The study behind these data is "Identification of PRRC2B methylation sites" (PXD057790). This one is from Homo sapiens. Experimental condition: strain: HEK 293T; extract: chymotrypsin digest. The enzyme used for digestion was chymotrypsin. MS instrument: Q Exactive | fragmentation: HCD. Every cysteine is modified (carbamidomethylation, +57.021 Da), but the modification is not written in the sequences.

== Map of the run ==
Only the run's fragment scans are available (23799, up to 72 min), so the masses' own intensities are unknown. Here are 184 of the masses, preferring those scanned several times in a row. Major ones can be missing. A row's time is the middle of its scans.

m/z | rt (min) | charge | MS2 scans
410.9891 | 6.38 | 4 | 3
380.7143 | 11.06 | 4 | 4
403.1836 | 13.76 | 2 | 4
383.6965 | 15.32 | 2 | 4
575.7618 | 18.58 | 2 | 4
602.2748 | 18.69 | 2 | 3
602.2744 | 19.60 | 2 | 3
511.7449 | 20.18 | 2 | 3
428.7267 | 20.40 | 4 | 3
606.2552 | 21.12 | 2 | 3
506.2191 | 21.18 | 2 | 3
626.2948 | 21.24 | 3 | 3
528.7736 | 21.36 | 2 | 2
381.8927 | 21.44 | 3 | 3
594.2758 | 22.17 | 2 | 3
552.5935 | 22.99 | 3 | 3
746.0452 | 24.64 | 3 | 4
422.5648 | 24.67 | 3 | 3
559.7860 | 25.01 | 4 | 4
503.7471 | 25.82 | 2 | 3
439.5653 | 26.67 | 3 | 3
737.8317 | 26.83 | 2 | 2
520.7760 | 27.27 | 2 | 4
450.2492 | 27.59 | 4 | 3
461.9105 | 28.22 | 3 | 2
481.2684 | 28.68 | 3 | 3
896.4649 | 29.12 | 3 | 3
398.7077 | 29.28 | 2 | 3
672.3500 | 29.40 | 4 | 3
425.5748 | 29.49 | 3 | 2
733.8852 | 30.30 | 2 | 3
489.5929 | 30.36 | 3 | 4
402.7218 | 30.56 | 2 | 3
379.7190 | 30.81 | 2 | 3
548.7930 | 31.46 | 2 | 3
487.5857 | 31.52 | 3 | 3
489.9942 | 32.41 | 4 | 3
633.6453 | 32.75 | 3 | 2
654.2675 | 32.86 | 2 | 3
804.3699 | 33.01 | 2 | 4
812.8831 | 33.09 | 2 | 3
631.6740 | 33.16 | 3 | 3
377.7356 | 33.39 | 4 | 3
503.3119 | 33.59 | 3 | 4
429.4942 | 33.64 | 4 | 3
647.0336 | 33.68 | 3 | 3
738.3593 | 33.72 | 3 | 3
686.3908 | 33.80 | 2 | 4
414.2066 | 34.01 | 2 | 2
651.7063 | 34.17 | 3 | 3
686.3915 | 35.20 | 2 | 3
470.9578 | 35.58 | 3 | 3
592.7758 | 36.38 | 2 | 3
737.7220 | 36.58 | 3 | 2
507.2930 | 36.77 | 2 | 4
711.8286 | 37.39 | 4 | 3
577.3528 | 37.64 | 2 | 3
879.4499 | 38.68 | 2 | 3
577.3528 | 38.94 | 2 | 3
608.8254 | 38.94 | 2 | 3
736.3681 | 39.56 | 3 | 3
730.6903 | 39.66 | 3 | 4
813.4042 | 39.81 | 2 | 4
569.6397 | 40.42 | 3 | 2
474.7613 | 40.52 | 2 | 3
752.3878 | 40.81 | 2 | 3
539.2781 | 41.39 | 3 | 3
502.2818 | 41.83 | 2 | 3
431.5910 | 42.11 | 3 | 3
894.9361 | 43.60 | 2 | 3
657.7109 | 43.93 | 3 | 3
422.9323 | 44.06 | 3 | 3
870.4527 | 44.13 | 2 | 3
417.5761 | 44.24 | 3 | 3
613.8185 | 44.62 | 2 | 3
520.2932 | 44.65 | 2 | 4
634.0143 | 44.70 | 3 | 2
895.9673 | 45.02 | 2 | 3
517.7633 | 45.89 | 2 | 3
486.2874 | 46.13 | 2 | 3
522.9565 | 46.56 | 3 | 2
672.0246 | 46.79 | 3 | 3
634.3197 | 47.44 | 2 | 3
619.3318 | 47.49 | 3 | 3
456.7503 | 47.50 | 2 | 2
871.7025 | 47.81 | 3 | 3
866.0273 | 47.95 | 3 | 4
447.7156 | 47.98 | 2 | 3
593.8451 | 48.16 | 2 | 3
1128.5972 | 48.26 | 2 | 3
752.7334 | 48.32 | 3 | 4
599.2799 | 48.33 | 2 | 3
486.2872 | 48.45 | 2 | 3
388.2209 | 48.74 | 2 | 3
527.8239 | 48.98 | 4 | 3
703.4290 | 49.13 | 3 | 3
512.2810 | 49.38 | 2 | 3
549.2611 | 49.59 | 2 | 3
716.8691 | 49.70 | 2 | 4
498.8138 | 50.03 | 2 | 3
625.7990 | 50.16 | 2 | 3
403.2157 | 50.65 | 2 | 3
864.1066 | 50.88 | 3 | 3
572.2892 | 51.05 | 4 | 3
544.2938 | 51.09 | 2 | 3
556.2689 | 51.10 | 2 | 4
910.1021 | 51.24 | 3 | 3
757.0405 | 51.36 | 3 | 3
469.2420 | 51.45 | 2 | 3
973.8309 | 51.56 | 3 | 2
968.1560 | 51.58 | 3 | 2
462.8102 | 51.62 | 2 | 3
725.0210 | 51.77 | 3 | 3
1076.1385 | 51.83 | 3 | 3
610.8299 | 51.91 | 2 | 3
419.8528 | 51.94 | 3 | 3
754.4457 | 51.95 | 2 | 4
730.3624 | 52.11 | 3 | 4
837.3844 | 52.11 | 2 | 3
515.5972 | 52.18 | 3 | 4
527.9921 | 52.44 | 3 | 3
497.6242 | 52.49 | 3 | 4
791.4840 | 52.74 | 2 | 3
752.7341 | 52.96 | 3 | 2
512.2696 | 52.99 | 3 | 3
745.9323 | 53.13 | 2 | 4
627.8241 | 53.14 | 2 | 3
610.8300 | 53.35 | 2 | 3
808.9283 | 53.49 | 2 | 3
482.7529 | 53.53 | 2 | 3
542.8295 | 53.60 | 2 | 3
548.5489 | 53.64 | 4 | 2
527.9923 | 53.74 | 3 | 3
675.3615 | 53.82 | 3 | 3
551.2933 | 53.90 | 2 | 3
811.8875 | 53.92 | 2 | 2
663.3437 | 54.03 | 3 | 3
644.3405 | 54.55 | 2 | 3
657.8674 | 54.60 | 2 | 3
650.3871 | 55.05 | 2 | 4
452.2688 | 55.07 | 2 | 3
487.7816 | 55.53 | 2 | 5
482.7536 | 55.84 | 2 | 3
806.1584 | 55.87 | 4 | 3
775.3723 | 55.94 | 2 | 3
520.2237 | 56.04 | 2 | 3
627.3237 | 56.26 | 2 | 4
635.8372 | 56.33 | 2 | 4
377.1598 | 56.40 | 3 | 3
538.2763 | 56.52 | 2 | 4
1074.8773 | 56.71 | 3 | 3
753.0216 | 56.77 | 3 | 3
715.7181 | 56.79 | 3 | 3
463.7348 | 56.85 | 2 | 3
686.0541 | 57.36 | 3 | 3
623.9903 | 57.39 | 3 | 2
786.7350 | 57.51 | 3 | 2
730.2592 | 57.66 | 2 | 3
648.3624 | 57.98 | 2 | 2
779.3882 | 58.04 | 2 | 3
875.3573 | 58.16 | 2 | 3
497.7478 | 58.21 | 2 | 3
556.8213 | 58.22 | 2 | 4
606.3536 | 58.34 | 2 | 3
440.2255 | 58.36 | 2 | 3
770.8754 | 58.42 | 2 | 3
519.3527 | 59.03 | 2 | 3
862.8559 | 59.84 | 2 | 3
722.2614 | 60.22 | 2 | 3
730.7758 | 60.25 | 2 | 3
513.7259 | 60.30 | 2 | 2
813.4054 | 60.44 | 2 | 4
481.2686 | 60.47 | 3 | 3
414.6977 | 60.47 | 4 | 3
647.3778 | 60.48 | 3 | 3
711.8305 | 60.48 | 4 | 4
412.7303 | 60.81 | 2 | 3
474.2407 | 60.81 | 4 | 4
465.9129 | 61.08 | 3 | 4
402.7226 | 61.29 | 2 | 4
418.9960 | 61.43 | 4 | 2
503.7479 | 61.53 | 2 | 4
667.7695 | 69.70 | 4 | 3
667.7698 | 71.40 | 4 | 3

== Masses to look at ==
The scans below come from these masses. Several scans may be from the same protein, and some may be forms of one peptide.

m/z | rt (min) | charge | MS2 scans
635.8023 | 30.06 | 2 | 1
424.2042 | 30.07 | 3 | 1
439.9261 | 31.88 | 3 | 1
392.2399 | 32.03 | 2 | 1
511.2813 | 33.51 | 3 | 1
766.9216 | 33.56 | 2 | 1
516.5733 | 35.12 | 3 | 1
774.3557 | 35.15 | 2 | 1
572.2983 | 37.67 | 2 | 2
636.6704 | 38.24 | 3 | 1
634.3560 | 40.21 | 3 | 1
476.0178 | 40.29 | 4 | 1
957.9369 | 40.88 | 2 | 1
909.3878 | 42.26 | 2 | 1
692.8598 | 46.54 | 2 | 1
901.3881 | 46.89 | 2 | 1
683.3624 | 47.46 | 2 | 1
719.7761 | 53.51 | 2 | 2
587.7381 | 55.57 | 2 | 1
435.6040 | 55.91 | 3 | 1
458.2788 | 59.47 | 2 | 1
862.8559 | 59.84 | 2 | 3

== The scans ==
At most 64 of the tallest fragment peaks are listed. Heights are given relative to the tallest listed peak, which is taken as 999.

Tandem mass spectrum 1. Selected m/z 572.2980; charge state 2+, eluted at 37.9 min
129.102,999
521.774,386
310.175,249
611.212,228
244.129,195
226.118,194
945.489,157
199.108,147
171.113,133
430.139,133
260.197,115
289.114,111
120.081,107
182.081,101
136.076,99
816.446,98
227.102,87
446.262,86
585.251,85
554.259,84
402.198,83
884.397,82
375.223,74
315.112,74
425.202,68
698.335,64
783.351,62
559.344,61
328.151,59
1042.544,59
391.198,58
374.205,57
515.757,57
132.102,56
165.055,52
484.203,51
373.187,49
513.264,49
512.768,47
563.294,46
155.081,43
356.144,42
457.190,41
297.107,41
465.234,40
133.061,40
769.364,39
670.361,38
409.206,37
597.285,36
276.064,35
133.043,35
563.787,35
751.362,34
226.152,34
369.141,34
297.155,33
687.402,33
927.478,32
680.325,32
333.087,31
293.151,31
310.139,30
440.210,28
Top candidate: TPEEQLADKL [confident]
What each peak is:
mz,ion
521.774,y9++
945.489,y8
199.108,b2
171.113,a2
260.197,y2
816.446,y7
446.262,y4
585.251,b5
884.397,b8
375.223,y3
698.335,b6
559.344,y5
328.151,b3
1042.544,y9
132.102,y1
484.203,int PEEQ
513.264,y9-NH3++
512.768,y9-H2O++
563.294,p-H2O++
356.144,int PEE
457.190,b4
597.285,int PEEQL
563.787,p-NH3++
751.362,b7-H2O
687.402,y6
927.478,y8-H2O
680.325,b6-H2O
310.139,b3-H2O

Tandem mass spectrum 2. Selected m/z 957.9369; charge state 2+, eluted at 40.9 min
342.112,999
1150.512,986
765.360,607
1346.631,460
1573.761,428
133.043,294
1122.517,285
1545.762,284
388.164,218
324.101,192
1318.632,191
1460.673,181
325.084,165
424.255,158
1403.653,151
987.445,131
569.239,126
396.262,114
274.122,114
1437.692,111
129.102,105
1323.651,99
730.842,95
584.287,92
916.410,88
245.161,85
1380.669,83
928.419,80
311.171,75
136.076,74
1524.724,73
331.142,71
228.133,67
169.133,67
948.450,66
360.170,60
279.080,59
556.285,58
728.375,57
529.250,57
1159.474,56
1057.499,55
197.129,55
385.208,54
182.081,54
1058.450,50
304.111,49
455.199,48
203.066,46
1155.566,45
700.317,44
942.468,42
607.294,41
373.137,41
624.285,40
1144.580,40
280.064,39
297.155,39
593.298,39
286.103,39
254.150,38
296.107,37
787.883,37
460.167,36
Top candidate: SDTSSGGPARAYPVGGLCY [confident]
What each peak is:
mz,ion
342.112,y2
1150.512,b12
765.360,y7
1346.631,b14
1573.761,b17
133.043,C(cam) immonium
1122.517,a12
1545.762,a17
388.164,int GGLC
324.101,y2-H2O
1318.632,a14
1460.673,b16
424.255,int PVGGL
1403.653,b15
987.445,b11
569.239,y5
274.122,int LC
1437.692,y14
1323.651,y12
730.842,b16++
584.287,int PVGGLC
916.410,b10
1380.669,y13
928.419,y8
311.171,int PVGG
136.076,Y immonium
1524.724,y15
331.142,int GLC
228.133,int GGL
169.133,int PV-CO
197.129,int PV
182.081,y1
304.111,b3
455.199,y3
203.066,b2
1155.566,y10
373.137,b4-H2O
624.285,b13++
286.103,b3-H2O
254.150,int PVG
460.167,b5-H2O

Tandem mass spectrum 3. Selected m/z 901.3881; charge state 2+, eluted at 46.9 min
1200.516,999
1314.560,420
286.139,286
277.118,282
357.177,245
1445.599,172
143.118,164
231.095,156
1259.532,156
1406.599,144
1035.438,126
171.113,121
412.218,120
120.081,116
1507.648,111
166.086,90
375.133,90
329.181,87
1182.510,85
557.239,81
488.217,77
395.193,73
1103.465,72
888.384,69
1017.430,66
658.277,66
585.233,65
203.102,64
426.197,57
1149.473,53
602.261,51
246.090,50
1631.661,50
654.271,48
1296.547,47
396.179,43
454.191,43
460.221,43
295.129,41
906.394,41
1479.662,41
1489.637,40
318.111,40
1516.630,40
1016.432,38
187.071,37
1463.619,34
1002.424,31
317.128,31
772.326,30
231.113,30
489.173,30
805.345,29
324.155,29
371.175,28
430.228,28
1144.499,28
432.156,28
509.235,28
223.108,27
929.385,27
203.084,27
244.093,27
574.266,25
Top candidate: GIDAMNPSSRDDFTEF [confident]
What each peak is:
mz,ion
1200.516,y10
1314.560,y11
286.139,b3
277.118,y2-H2O
357.177,b4
1445.599,y12
143.118,a2
231.095,int TE
1259.532,b12
1406.599,b13
171.113,b2
120.081,F immonium
1507.648,b14
166.086,y1
329.181,a4
1182.510,y10-H2O
488.217,b5
1103.465,y9
658.277,y5
585.233,b6-NH3
203.102,int TE-CO
602.261,b6
246.090,int MN
1631.661,y14
1296.547,y11-H2O
396.179,y3
460.221,a5
295.129,y2
1479.662,a14
1489.637,b14-H2O
318.111,int DAM
1516.630,y13
1016.432,y8
187.071,int DA
317.128,int AMN
1144.499,b11
432.156,int DAMN
203.084,int AM
574.266,a6

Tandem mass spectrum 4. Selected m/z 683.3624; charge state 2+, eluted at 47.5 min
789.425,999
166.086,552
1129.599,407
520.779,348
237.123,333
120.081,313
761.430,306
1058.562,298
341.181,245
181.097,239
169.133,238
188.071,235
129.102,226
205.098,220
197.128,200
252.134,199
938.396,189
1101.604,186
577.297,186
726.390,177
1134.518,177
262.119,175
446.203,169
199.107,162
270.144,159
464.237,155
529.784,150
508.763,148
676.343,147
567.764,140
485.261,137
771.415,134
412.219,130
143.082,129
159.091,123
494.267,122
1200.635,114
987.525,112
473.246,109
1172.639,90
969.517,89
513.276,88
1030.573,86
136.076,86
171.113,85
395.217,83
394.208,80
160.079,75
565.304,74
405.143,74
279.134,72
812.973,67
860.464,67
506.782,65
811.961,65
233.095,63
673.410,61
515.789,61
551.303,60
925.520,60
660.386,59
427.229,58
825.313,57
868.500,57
Top candidate: ELNRYIPTAAAF [confident]
What each peak is:
mz,ion
789.425,b6
166.086,y1
1129.599,b10
520.779,b9-H2O++
237.123,y2
120.081,F immonium
761.430,a6
1058.562,b9
341.181,int PTAA
181.097,int PT-H2O
252.134,int PTA-H2O
1101.604,a10
577.297,y6
199.107,int PT
270.144,int PTA
529.784,b9++
676.343,b5
485.261,b8-H2O++
771.415,b6-H2O
412.219,int PTAAA
143.082,int AA
494.267,b8++
1200.635,b11
987.525,b8
1172.639,a11
969.517,b8-H2O
513.276,b4
1030.573,a9
136.076,Y immonium
171.113,int PT-CO
395.217,b6++
565.304,b10++

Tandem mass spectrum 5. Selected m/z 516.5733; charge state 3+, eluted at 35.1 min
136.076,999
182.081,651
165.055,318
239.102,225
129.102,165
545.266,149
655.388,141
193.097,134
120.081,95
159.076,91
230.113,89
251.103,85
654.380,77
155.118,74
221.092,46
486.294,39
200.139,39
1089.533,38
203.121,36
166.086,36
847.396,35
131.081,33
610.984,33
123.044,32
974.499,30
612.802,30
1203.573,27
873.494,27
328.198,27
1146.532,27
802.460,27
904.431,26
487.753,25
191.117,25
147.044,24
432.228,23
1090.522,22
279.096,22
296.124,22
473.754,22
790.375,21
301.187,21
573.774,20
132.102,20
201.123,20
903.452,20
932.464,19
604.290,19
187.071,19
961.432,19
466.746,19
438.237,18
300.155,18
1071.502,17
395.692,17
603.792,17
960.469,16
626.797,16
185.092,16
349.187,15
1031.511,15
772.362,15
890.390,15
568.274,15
Top candidate: KATMKDDLADYGGY [confident]
What each peak is:
mz,ion
136.076,Y immonium
182.081,y1
239.102,y2
545.266,b10++
159.076,int AD-CO
251.103,int DY-CO
221.092,y2-H2O
200.139,b2
1089.533,b10
974.499,b9
487.753,b9++
432.228,b4
279.096,int DY
296.124,y3
790.375,b7
301.187,b3
903.452,b8
187.071,int AD
300.155,int DLA
395.692,b7++
626.797,b11++
772.362,b7-H2O

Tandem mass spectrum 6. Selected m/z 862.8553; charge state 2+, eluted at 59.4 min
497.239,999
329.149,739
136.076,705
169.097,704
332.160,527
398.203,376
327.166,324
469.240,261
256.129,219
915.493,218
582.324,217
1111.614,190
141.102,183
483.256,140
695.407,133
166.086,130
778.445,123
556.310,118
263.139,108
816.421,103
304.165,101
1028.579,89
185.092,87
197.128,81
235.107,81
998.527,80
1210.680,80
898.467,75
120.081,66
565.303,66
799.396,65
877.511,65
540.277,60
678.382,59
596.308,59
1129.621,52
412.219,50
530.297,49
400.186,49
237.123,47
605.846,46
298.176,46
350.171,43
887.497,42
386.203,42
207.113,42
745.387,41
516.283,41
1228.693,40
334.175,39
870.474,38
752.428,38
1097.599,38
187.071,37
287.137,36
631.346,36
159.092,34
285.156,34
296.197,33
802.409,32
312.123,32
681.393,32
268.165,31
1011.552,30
Top candidate: [Acetyl]-AAAAAAAGDSDSWDADAF [probable]
What each peak is:
mz,ion
398.203,b5
327.166,b4
469.240,b6
256.129,b3
166.086,y1
185.092,b2
120.081,F immonium
540.277,b7
237.123,y2
159.092,W immonium
Further peaks fit a co-eluting peptide: LGYPVTNAVITVPAYF, 2+, precursor 862.97. Ions: y2 329.149, b3 334.175, y3 400.186, y4 497.239, b5 530.297, y5 596.308, b6 631.346, b7 745.387, b8 816.421, b9 915.493, b10 1028.579, b11 1129.621, b12 1228.693

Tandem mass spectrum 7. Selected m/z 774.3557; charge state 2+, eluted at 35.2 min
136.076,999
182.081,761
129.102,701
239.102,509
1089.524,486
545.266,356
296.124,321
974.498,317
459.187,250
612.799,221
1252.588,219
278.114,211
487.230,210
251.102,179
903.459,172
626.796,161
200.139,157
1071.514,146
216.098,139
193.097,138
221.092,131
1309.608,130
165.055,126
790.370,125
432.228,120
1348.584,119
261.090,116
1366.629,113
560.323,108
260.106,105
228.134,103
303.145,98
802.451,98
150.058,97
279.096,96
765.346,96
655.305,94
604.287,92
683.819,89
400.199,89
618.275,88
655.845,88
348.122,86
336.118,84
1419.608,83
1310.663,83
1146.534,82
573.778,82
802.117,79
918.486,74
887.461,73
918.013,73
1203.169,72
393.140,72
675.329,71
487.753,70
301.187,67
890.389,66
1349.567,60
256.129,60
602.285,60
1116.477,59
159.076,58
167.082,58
Same neutral mass as scan 5, in a different charge state and at about the same time. Recurring here: scan 5's b9, b9++, b10, b10++, b11++, y1, y2 and y3.
Top candidate: KATMKDDLADYGGY [confident]
What each peak is:
mz,ion
136.076,Y immonium
182.081,y1
239.102,y2
1089.524,b10
545.266,b10++
296.124,y3
974.498,b9
459.187,y4
1252.588,b11
278.114,y3-H2O
251.102,int DY-CO
903.459,b8
626.796,b11++
200.139,b2
1071.514,b10-H2O
221.092,y2-H2O
1309.608,b12
790.370,b7
432.228,b4
1366.629,b13
560.323,b5
279.096,int DY
765.346,p-H2O++
655.305,b12++
683.819,b13++
336.118,int DYG
1419.608,y13
393.140,int DYGG
487.753,b9++
301.187,b3
1116.477,y10

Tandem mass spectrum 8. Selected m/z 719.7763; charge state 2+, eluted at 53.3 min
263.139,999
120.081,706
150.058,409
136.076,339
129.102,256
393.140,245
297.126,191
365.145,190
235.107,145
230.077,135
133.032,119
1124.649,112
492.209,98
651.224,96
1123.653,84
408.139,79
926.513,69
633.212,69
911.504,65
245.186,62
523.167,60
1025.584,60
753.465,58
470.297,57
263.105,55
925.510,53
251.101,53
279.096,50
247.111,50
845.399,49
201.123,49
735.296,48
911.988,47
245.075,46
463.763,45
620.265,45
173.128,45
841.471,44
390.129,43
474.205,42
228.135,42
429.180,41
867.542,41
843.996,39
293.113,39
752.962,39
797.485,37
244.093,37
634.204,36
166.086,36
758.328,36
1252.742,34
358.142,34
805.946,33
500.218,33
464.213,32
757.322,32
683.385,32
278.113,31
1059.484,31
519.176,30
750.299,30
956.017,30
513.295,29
Top candidate: DGGYVQDYEDFM [confident]
What each peak is:
mz,ion
120.081,F immonium
150.058,y1
136.076,Y immonium
393.140,b4
297.126,y2
365.145,a4
230.077,b3
492.209,b5
408.139,int DYE
523.167,int DYED
735.296,b7
620.265,b6
390.129,int DYE-H2O
464.213,a5
278.113,int GGY

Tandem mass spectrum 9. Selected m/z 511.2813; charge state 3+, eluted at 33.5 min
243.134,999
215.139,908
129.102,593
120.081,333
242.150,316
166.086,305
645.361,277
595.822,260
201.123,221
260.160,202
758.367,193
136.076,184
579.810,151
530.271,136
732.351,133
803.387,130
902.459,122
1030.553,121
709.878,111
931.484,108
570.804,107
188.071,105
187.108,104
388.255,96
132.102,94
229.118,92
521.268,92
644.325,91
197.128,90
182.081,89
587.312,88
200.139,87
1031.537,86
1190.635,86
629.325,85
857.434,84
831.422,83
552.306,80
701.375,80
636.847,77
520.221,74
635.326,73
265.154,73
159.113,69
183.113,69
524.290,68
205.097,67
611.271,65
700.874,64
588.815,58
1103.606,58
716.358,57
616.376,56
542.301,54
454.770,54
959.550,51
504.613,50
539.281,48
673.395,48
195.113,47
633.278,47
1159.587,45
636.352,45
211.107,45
Top candidate: IEVSGSSAKDVAKQL [confident]
What each peak is:
mz,ion
243.134,b2
215.139,a2
242.150,y2-H2O
645.361,y13++
595.822,y12++
201.123,int EV-CO
260.160,y2
709.878,y14++
187.108,int VS
388.255,y3
132.102,y1
229.118,int EV
587.312,y12-NH3++
200.139,int AK
1190.635,y12
552.306,y11++
701.375,b14++ iso1
636.847,b13++
159.113,int VS-CO
700.874,b14++
1103.606,y11
959.550,y9
673.395,y6
636.352,y13-H2O++
211.107,int EV-H2O

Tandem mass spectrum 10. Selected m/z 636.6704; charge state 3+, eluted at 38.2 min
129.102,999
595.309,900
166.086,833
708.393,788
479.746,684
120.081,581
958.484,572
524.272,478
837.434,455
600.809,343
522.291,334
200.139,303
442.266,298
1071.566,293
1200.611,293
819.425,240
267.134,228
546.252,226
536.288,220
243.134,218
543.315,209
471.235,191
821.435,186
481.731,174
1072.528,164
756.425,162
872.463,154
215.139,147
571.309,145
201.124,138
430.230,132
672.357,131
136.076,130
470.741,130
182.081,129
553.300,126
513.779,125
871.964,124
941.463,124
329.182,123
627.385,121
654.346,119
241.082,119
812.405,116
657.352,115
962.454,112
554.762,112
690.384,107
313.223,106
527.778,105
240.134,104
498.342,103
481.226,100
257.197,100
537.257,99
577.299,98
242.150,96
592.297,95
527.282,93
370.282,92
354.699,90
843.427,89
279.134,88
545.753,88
Top candidate: KKLQEESDLELAKETF [confident]
What each peak is:
mz,ion
129.102,b2++
595.309,y5
166.086,y1
708.393,y6
479.746,b8++
120.081,F immonium
958.484,b8
524.272,y4
837.434,y7
600.809,b10++
200.139,int AK
442.266,int ELAK
1071.566,b9
1200.611,b10
819.425,y7-H2O
267.134,y2
536.288,b9++
243.134,int LE
471.235,b8-NH3++
821.435,b14++
756.425,b6
872.463,b15++ iso1
215.139,int LE-CO
430.230,int AKET
470.741,b8-H2O++
871.964,b15++
941.463,b8-NH3
329.182,int AKE
627.385,b5
657.352,b11++
690.384,y6-H2O
313.223,int LAK
527.778,b9-NH3++
498.342,b4
257.197,b2
577.299,y5-H2O
242.150,int LQ
592.297,b10-NH3++
527.282,b9-H2O++
370.282,b3
354.699,y6++

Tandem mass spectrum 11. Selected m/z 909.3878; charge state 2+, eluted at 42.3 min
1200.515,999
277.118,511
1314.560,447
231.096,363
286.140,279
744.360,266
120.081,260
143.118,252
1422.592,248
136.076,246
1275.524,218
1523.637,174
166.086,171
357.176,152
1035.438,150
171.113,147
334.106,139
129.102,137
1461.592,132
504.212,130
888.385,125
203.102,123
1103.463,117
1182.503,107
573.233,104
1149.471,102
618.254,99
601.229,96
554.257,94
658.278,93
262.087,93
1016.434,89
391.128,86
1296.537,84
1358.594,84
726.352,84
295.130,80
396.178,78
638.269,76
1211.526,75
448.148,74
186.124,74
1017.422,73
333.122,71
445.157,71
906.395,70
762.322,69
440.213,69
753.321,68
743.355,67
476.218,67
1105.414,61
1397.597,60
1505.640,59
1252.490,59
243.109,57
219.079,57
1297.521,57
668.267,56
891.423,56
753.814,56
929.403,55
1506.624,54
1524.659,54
Against scan 3, the neutral mass is about 16.00 Da heavier. The peaks in common include that scan's y1, y2, y3, y5, y8, y9, y10 and y11. Moved by the same mass: scan 3's b5 to 504.212, b6 to 618.254, b12 to 1275.524, b13 to 1422.592, b14 to 1523.637.
Top candidate: GIDAM[Oxidation]NPSSRDDFTEF [confident]
What each peak is:
mz,ion
1200.515,y10
277.118,y2-H2O
1314.560,y11
231.096,int TE
286.140,b3
120.081,F immonium
143.118,a2
1422.592,b13
1275.524,b12
1523.637,b14
166.086,y1
357.176,b4
171.113,b2
334.106,int DAM[Oxidation]
1461.592,y12
504.212,b5
203.102,int TE-CO
1103.463,y9
1182.503,y10-H2O
618.254,b6
601.229,b6-NH3
554.257,b6-CH4SO
658.278,y5
262.087,int M[Oxidation]N
1016.434,y8
1296.537,y11-H2O
1358.594,b13-CH4SO
295.130,y2
396.178,y3
638.269,b12++
1211.526,b12-CH4SO
448.148,int DAM[Oxidation]N
333.122,int AM[Oxidation]N
762.322,b14++
440.213,b5-CH4SO
753.321,b14-H2O++
476.218,a5
1397.597,y12-CH4SO
1505.640,b14-H2O
219.079,int AM[Oxidation]
1297.521,y11-NH3
753.814,b14-NH3++
929.403,y7
1506.624,b14-NH3

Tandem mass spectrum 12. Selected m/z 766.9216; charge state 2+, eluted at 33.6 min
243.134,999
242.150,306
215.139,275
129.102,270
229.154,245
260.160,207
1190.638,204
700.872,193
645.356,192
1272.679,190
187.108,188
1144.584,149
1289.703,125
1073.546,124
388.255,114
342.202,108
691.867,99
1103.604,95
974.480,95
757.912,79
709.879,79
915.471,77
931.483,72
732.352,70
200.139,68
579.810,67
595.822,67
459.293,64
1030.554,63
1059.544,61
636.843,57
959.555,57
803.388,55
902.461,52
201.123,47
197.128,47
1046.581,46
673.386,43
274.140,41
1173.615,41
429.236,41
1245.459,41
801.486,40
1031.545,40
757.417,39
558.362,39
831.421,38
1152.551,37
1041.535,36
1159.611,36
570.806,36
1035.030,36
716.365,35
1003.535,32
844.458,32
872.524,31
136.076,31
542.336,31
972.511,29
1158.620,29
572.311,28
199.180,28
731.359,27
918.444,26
Top candidate: IEVSGSSAKDVAKQL via the M+1 peak [confident]
What each peak is:
mz,ion
243.134,b2
242.150,y2-H2O
215.139,a2
260.160,y2
1190.638,y12
700.872,b14++
645.356,y13++
1272.679,b13
187.108,int VS
1144.584,b12
1289.703,y13
1073.546,b11
388.255,y3
342.202,b3
691.867,b14-H2O++
1103.604,y11
974.480,b10
757.912,p-NH3++
709.879,y14++
200.139,int AK
595.822,y12++
459.293,y4
636.843,b13++
959.555,y9
1046.581,y10
673.386,y6
1173.615,y12-NH3
429.236,b4
801.486,y7
757.417,p-H2O++
558.362,y5
872.524,y8
731.359,b8

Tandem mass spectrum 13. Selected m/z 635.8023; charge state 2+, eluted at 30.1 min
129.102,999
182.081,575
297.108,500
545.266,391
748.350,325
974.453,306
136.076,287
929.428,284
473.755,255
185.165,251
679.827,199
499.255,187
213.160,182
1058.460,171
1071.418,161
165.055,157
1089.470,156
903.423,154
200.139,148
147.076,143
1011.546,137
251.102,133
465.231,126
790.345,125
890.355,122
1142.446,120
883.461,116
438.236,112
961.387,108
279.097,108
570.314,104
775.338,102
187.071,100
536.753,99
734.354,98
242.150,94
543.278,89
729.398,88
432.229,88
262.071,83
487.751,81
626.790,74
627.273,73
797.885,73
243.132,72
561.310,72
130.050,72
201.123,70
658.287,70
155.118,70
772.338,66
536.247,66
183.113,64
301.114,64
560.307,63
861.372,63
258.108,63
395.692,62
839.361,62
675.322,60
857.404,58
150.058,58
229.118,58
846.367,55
Compared with scan 7, the neutral mass is about 277.11 Da lighter. Recurring here: that scan's b2, b4, b9++, b10++ and y1.
Top candidate: KATMKDDLADY [confident]
What each peak is:
mz,ion
182.081,y1
297.108,y2
545.266,b10++
136.076,Y immonium
200.139,b2
279.097,y2-H2O
536.753,b10-NH3++
432.229,b4
487.751,b9++
183.113,b2-NH3
395.692,b7++

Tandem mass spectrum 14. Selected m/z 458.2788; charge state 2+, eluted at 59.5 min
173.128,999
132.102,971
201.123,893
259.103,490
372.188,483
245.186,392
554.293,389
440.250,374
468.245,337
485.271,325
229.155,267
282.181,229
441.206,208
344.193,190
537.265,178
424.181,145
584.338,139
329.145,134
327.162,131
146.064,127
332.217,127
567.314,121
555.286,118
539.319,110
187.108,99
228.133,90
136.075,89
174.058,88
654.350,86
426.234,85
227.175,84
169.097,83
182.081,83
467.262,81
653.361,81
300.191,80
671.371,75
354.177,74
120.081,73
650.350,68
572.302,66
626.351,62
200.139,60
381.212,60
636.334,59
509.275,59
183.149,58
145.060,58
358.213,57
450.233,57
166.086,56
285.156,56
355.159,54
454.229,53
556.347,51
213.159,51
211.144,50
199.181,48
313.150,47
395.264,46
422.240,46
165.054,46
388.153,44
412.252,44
Top candidate: SGNLLVSLL [confident]
What each peak is:
mz,ion
132.102,y1
259.103,b3
372.188,b4
245.186,y2
468.245,b5-NH3
485.271,b5
282.181,int LVS-H2O
344.193,a4
584.338,b6
332.217,y3
567.314,b6-NH3
654.350,b7-NH3
227.175,y2-H2O
467.262,b5-H2O
653.361,b7-H2O
300.191,int LVS
671.371,b7
354.177,b4-H2O
145.060,b2
285.156,int GNL
355.159,b4-NH3
556.347,a6

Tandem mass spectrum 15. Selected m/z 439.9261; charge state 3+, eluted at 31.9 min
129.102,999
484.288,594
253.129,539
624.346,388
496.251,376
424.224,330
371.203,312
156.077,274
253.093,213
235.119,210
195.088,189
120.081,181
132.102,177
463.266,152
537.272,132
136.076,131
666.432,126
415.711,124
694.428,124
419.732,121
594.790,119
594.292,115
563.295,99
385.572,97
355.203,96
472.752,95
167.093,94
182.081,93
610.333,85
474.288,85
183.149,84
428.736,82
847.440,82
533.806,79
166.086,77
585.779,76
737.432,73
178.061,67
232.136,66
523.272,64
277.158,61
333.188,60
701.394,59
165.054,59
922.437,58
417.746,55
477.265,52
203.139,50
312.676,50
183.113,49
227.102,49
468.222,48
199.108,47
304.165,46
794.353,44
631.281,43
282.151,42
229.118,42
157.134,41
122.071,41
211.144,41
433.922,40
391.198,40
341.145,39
Top candidate: RVDLPIKSARY [confident]
What each peak is:
mz,ion
484.288,b4
624.346,y5
496.251,y4
371.203,b3
120.081,b2-NH3++
136.076,Y immonium
666.432,a6
694.428,b6
182.081,y1
474.288,y8++
737.432,y6
417.746,y7++
312.676,y5++
304.165,y5-NH3++
433.922,p-H2O+++

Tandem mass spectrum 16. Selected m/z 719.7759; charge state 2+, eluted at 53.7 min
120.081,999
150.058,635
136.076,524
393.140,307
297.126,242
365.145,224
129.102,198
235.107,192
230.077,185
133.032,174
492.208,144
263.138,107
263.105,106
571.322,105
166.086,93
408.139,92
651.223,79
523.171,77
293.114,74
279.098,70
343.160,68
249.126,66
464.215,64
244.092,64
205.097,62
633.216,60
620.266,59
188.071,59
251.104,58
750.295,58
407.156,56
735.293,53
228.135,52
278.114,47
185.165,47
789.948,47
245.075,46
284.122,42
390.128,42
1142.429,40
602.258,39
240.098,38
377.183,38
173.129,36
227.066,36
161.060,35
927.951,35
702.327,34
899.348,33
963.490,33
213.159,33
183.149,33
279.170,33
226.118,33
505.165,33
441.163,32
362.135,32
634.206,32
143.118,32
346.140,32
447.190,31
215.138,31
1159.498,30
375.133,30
The same precursor as scan 8 and at about the same time. Shared peaks include scan 8's b3, b4, b5, b6, b7, y1 and y2.
Top candidate: DGGYVQDYEDFM [confident]
What each peak is:
mz,ion
120.081,F immonium
150.058,y1
136.076,Y immonium
393.140,b4
297.126,y2
365.145,a4
230.077,b3
492.208,b5
263.138,int YV
408.139,int DYE
293.114,int YE
279.098,int DY
343.160,int VQD
464.215,a5
244.092,int QD
620.266,b6
251.104,int DY-CO
407.156,int QDY
735.293,b7
228.135,int VQ
278.114,int GGY
245.075,int ED
390.128,int DYE-H2O
1142.429,b10
602.258,b6-H2O
377.183,int GGYV
227.066,int ED-H2O
375.133,b4-H2O

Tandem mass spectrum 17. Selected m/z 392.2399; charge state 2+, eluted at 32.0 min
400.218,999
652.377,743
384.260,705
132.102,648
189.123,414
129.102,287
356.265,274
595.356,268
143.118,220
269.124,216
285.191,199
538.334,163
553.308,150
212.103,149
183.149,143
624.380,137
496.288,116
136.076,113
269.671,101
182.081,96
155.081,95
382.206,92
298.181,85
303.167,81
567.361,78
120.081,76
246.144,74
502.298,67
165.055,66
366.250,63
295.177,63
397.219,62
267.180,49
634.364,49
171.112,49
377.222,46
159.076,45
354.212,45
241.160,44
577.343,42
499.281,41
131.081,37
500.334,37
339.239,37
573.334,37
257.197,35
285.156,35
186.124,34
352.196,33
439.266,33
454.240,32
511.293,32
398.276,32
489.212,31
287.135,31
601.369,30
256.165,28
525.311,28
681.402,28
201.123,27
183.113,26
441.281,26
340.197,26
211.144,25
Top candidate: KGVVPGGGL [confident]
What each peak is:
mz,ion
400.218,y5
652.377,b8
384.260,b4
132.102,y1
189.123,y2
356.265,a4
595.356,b7
269.124,int PGGG
285.191,b3
538.334,b6
212.103,int PGG
624.380,a8
269.671,b6++
155.081,int PG
298.181,b7++
303.167,y4
567.361,a7
246.144,y3
366.250,b4-H2O
267.180,b3-H2O
634.364,b8-H2O
171.112,y2-H2O
241.160,b5++
577.343,b7-H2O
257.197,a3
285.156,y4-H2O
186.124,b2
256.165,int GVV

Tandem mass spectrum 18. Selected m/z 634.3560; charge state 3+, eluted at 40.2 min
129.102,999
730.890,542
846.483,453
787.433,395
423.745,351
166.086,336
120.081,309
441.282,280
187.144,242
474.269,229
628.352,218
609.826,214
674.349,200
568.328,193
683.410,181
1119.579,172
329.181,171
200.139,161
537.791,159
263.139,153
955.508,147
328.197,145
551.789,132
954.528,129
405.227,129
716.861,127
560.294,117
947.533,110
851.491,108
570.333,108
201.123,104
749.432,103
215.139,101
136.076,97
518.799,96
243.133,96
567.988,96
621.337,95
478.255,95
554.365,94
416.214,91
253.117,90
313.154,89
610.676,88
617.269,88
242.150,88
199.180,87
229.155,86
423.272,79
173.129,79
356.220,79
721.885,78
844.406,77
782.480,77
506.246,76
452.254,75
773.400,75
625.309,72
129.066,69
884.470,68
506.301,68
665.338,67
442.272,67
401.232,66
Top candidate: AGAKIIEVGDTPKDRALF [confident]
What each peak is:
mz,ion
730.890,y13++
846.483,y7
787.433,y14++
423.745,y7++
166.086,y1
120.081,F immonium
441.282,b5
474.269,y8++
628.352,p-H2O+++
609.826,y11++
674.349,y12++
568.328,y15+++ iso1
683.410,b7
1119.579,y10
200.139,int AK
328.197,b4
954.528,b10
560.294,y10++
947.533,y8
749.432,y6
215.139,int IE-CO
243.133,int IE
567.988,y15+++
621.337,y5
554.365,b6
610.676,y17+++
423.272,b5-H2O
356.220,int IIE
721.885,y13-H2O++
782.480,b8
129.066,b2
665.338,y12-H2O++

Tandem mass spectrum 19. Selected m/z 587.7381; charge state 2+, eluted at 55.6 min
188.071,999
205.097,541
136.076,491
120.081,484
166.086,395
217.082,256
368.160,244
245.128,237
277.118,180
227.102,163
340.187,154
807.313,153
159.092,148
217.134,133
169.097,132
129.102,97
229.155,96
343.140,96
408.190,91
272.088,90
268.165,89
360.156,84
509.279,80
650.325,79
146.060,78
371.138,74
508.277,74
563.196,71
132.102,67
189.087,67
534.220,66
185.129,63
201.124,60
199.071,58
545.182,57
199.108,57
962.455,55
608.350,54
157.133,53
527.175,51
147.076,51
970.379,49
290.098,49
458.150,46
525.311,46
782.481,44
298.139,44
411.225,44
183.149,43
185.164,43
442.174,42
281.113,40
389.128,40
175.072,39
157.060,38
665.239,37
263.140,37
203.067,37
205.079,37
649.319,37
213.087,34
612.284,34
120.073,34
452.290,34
Top candidate: SSDSADPFYW [confident]
What each peak is:
mz,ion
205.097,y1
136.076,Y immonium
120.081,F immonium
368.160,y2
807.313,b8
159.092,W immonium
408.190,int PFY
272.088,b3-H2O
360.156,int DPF
563.196,b6
545.182,b6-H2O
147.076,a2
970.379,b9
290.098,b3
389.128,int DSAD
175.072,b2
157.060,b2-H2O
612.284,y4

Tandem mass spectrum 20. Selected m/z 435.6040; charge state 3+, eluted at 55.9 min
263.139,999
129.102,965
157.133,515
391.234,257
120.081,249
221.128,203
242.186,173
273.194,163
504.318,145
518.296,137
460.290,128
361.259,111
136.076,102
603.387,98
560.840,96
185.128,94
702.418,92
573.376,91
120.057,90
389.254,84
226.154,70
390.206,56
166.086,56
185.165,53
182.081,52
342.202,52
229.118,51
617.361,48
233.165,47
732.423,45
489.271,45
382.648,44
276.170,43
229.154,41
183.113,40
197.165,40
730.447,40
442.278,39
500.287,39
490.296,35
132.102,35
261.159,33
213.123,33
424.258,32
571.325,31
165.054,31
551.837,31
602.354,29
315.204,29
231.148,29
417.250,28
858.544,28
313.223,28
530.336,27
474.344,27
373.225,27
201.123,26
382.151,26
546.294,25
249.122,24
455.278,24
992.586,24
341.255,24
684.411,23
Top candidate: AIKFLEVIKPF [confident]
What each peak is:
mz,ion
263.139,y2
157.133,a2
391.234,y3
120.081,F immonium
242.186,int IK
504.318,y4
518.296,int KFLE
460.290,b4
603.387,y5
560.840,y9++
185.128,b2
702.418,b6
573.376,b5
389.254,int IKF
226.154,int KP
166.086,y1
342.202,int LEV
229.118,int EV
233.165,int FL-CO
732.423,y6
489.271,int FLEV
276.170,int KF
442.278,b4-H2O
261.159,int FL
551.837,y9-H2O++
313.223,b3
373.225,y3-H2O
201.123,int EV-CO
992.586,y8
341.255,int VIK
684.411,b6-H2O

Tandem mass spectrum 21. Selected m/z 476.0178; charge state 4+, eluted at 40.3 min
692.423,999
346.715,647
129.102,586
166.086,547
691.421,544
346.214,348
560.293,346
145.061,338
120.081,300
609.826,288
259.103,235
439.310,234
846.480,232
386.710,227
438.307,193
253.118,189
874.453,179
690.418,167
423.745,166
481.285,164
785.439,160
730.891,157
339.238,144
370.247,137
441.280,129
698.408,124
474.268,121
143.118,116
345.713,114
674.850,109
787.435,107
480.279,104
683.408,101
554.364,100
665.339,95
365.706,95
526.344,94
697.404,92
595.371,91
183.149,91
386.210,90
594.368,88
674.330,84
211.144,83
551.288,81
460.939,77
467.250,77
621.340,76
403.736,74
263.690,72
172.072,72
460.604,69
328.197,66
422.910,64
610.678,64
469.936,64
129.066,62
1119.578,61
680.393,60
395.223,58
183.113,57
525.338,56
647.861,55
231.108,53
Same neutral mass as scan 18, at another charge and at about the same time. The peaks in common include scan 18's y7++, y8++, y10, y10++, y11++, y13++, y14++ and y17+++.
Top candidate: AGAKIIEVGDTPKDRALF [confident]
What each peak is:
mz,ion
166.086,y1
560.293,y10++
120.081,F immonium
609.826,y11++
846.480,y7
423.745,y7++
730.891,y13++
370.247,int GAKI
441.280,b5
474.268,y8++
787.435,y14++
683.408,b7
554.364,b6
665.339,y12-H2O++
551.288,y10-H2O++
621.340,y5
328.197,b4
610.678,y17+++
129.066,b2
1119.578,y10

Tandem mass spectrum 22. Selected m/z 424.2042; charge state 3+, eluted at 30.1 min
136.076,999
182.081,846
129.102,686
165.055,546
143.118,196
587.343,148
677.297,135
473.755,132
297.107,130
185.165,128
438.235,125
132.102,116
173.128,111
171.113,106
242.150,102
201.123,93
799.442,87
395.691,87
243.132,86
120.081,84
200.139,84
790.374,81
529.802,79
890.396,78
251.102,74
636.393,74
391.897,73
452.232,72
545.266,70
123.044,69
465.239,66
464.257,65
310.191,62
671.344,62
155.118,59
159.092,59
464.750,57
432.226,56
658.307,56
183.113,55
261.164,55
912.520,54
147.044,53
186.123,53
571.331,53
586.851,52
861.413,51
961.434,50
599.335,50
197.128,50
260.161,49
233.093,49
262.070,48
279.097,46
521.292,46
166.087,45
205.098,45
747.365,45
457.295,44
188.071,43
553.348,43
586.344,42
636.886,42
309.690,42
The same neutral mass as scan 13, in a different charge state and at about the same time. The peaks in common include scan 13's b2, b4, b7++, b10++, y1 and y2.
Top candidate: KATMKDDLADY [confident]
What each peak is:
mz,ion
136.076,Y immonium
182.081,y1
297.107,y2
395.691,b7++
200.139,b2
790.374,b7
452.232,b8++
545.266,b10++
432.226,b4
183.113,b2-NH3
279.097,y2-H2O

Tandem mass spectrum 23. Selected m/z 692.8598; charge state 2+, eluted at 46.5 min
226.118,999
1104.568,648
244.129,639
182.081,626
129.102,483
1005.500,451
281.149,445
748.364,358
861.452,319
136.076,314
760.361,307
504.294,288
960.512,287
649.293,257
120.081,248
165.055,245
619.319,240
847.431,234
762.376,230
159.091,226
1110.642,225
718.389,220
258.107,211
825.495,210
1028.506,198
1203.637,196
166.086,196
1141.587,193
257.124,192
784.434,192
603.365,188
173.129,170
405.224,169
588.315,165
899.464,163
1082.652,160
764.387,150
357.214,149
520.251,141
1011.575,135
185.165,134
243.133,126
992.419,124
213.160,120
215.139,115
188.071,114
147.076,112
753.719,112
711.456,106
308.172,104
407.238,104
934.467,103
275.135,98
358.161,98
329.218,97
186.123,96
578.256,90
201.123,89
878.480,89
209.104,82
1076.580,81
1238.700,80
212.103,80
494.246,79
Top candidate: GSVLEDPVHAVVY [confident]
What each peak is:
mz,ion
226.118,b3-H2O
1104.568,b11
244.129,b3
182.081,y1
1005.500,b10
281.149,y2
136.076,Y immonium
504.294,int PVHAV
1028.506,y9
1203.637,b12
1141.587,y10
784.434,y7
603.365,int PVHAVV
405.224,int PVHA
588.315,y5
899.464,y8
357.214,b4
185.165,int VL-CO
243.133,int LE
213.160,int VL
215.139,int LE-CO
308.172,int VHA
407.238,int VHAV
934.467,b9
358.161,int LED
329.218,a4
209.104,int HA
1076.580,a11
494.246,b10-H2O++

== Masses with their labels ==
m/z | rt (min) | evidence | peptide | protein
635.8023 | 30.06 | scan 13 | KATMKDDLADY | EIF3J
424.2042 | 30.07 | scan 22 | KATMKDDLADY | EIF3J
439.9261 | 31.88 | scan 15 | RVDLPIKSARY | SEC61A1 (or a close relative)
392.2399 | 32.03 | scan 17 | KGVVPGGGL | EIF3J
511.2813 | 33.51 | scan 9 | IEVSGSSAKDVAKQL | SEC61A1 (or a close relative)
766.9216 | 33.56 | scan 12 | IEVSGSSAKDVAKQL via the M+1 peak | SEC61A1 (or a close relative)
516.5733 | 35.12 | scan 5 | KATMKDDLADYGGY | EIF3J
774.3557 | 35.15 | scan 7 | KATMKDDLADYGGY | EIF3J
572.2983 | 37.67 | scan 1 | TPEEQLADKL | EIF3J
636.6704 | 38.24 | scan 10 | KKLQEESDLELAKETF | EIF3J
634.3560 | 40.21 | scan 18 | AGAKIIEVGDTPKDRALF | SEC61A1 (or a close relative)
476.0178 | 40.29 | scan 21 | AGAKIIEVGDTPKDRALF | SEC61A1 (or a close relative)
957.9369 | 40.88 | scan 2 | SDTSSGGPARAYPVGGLCY | SEC61A1
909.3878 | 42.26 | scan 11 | GIDAM[Oxidation]NPSSRDDFTEF | EIF3J
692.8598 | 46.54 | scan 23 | GSVLEDPVHAVVY | SEC61A1
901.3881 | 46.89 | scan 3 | GIDAMNPSSRDDFTEF | EIF3J
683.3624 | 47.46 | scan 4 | ELNRYIPTAAAF | SEC61A1 (or a close relative)
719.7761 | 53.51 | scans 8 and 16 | DGGYVQDYEDFM | EIF3J
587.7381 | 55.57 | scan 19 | SSDSADPFYW | SEC61A1 (or a close relative)
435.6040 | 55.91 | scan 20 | AIKFLEVIKPF | SEC61A1
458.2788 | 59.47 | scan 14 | SGNLLVSLL | SEC61A1
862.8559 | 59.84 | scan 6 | [Acetyl]-AAAAAAAGDSDSWDADAF | EIF3J

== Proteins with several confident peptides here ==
- Scans 1, 3, 5, 6, 7, 8, 10, 11, 13, 16, 17 and 22: 8 peptides of Eukaryotic translation initiation factor 3 subunit J (EIF3J, O75822). These scans cover residues 2-19, 109-118, 121-136, 144-159 and 224-258 of its 258 residues.
- Scans 2, 4, 9, 12, 14, 15, 18, 19, 20, 21 and 23: 9 peptides of Protein transport protein Sec61 subunit alpha isoform 1 (SEC61A1, P61619). These scans cover residues 2-12, 55-64, 95-112, 262-272, 313-321, 325-343, 352-364, 380-394 and 412-423 of its 476 residues. 5 of the peptides could also come from a close relative.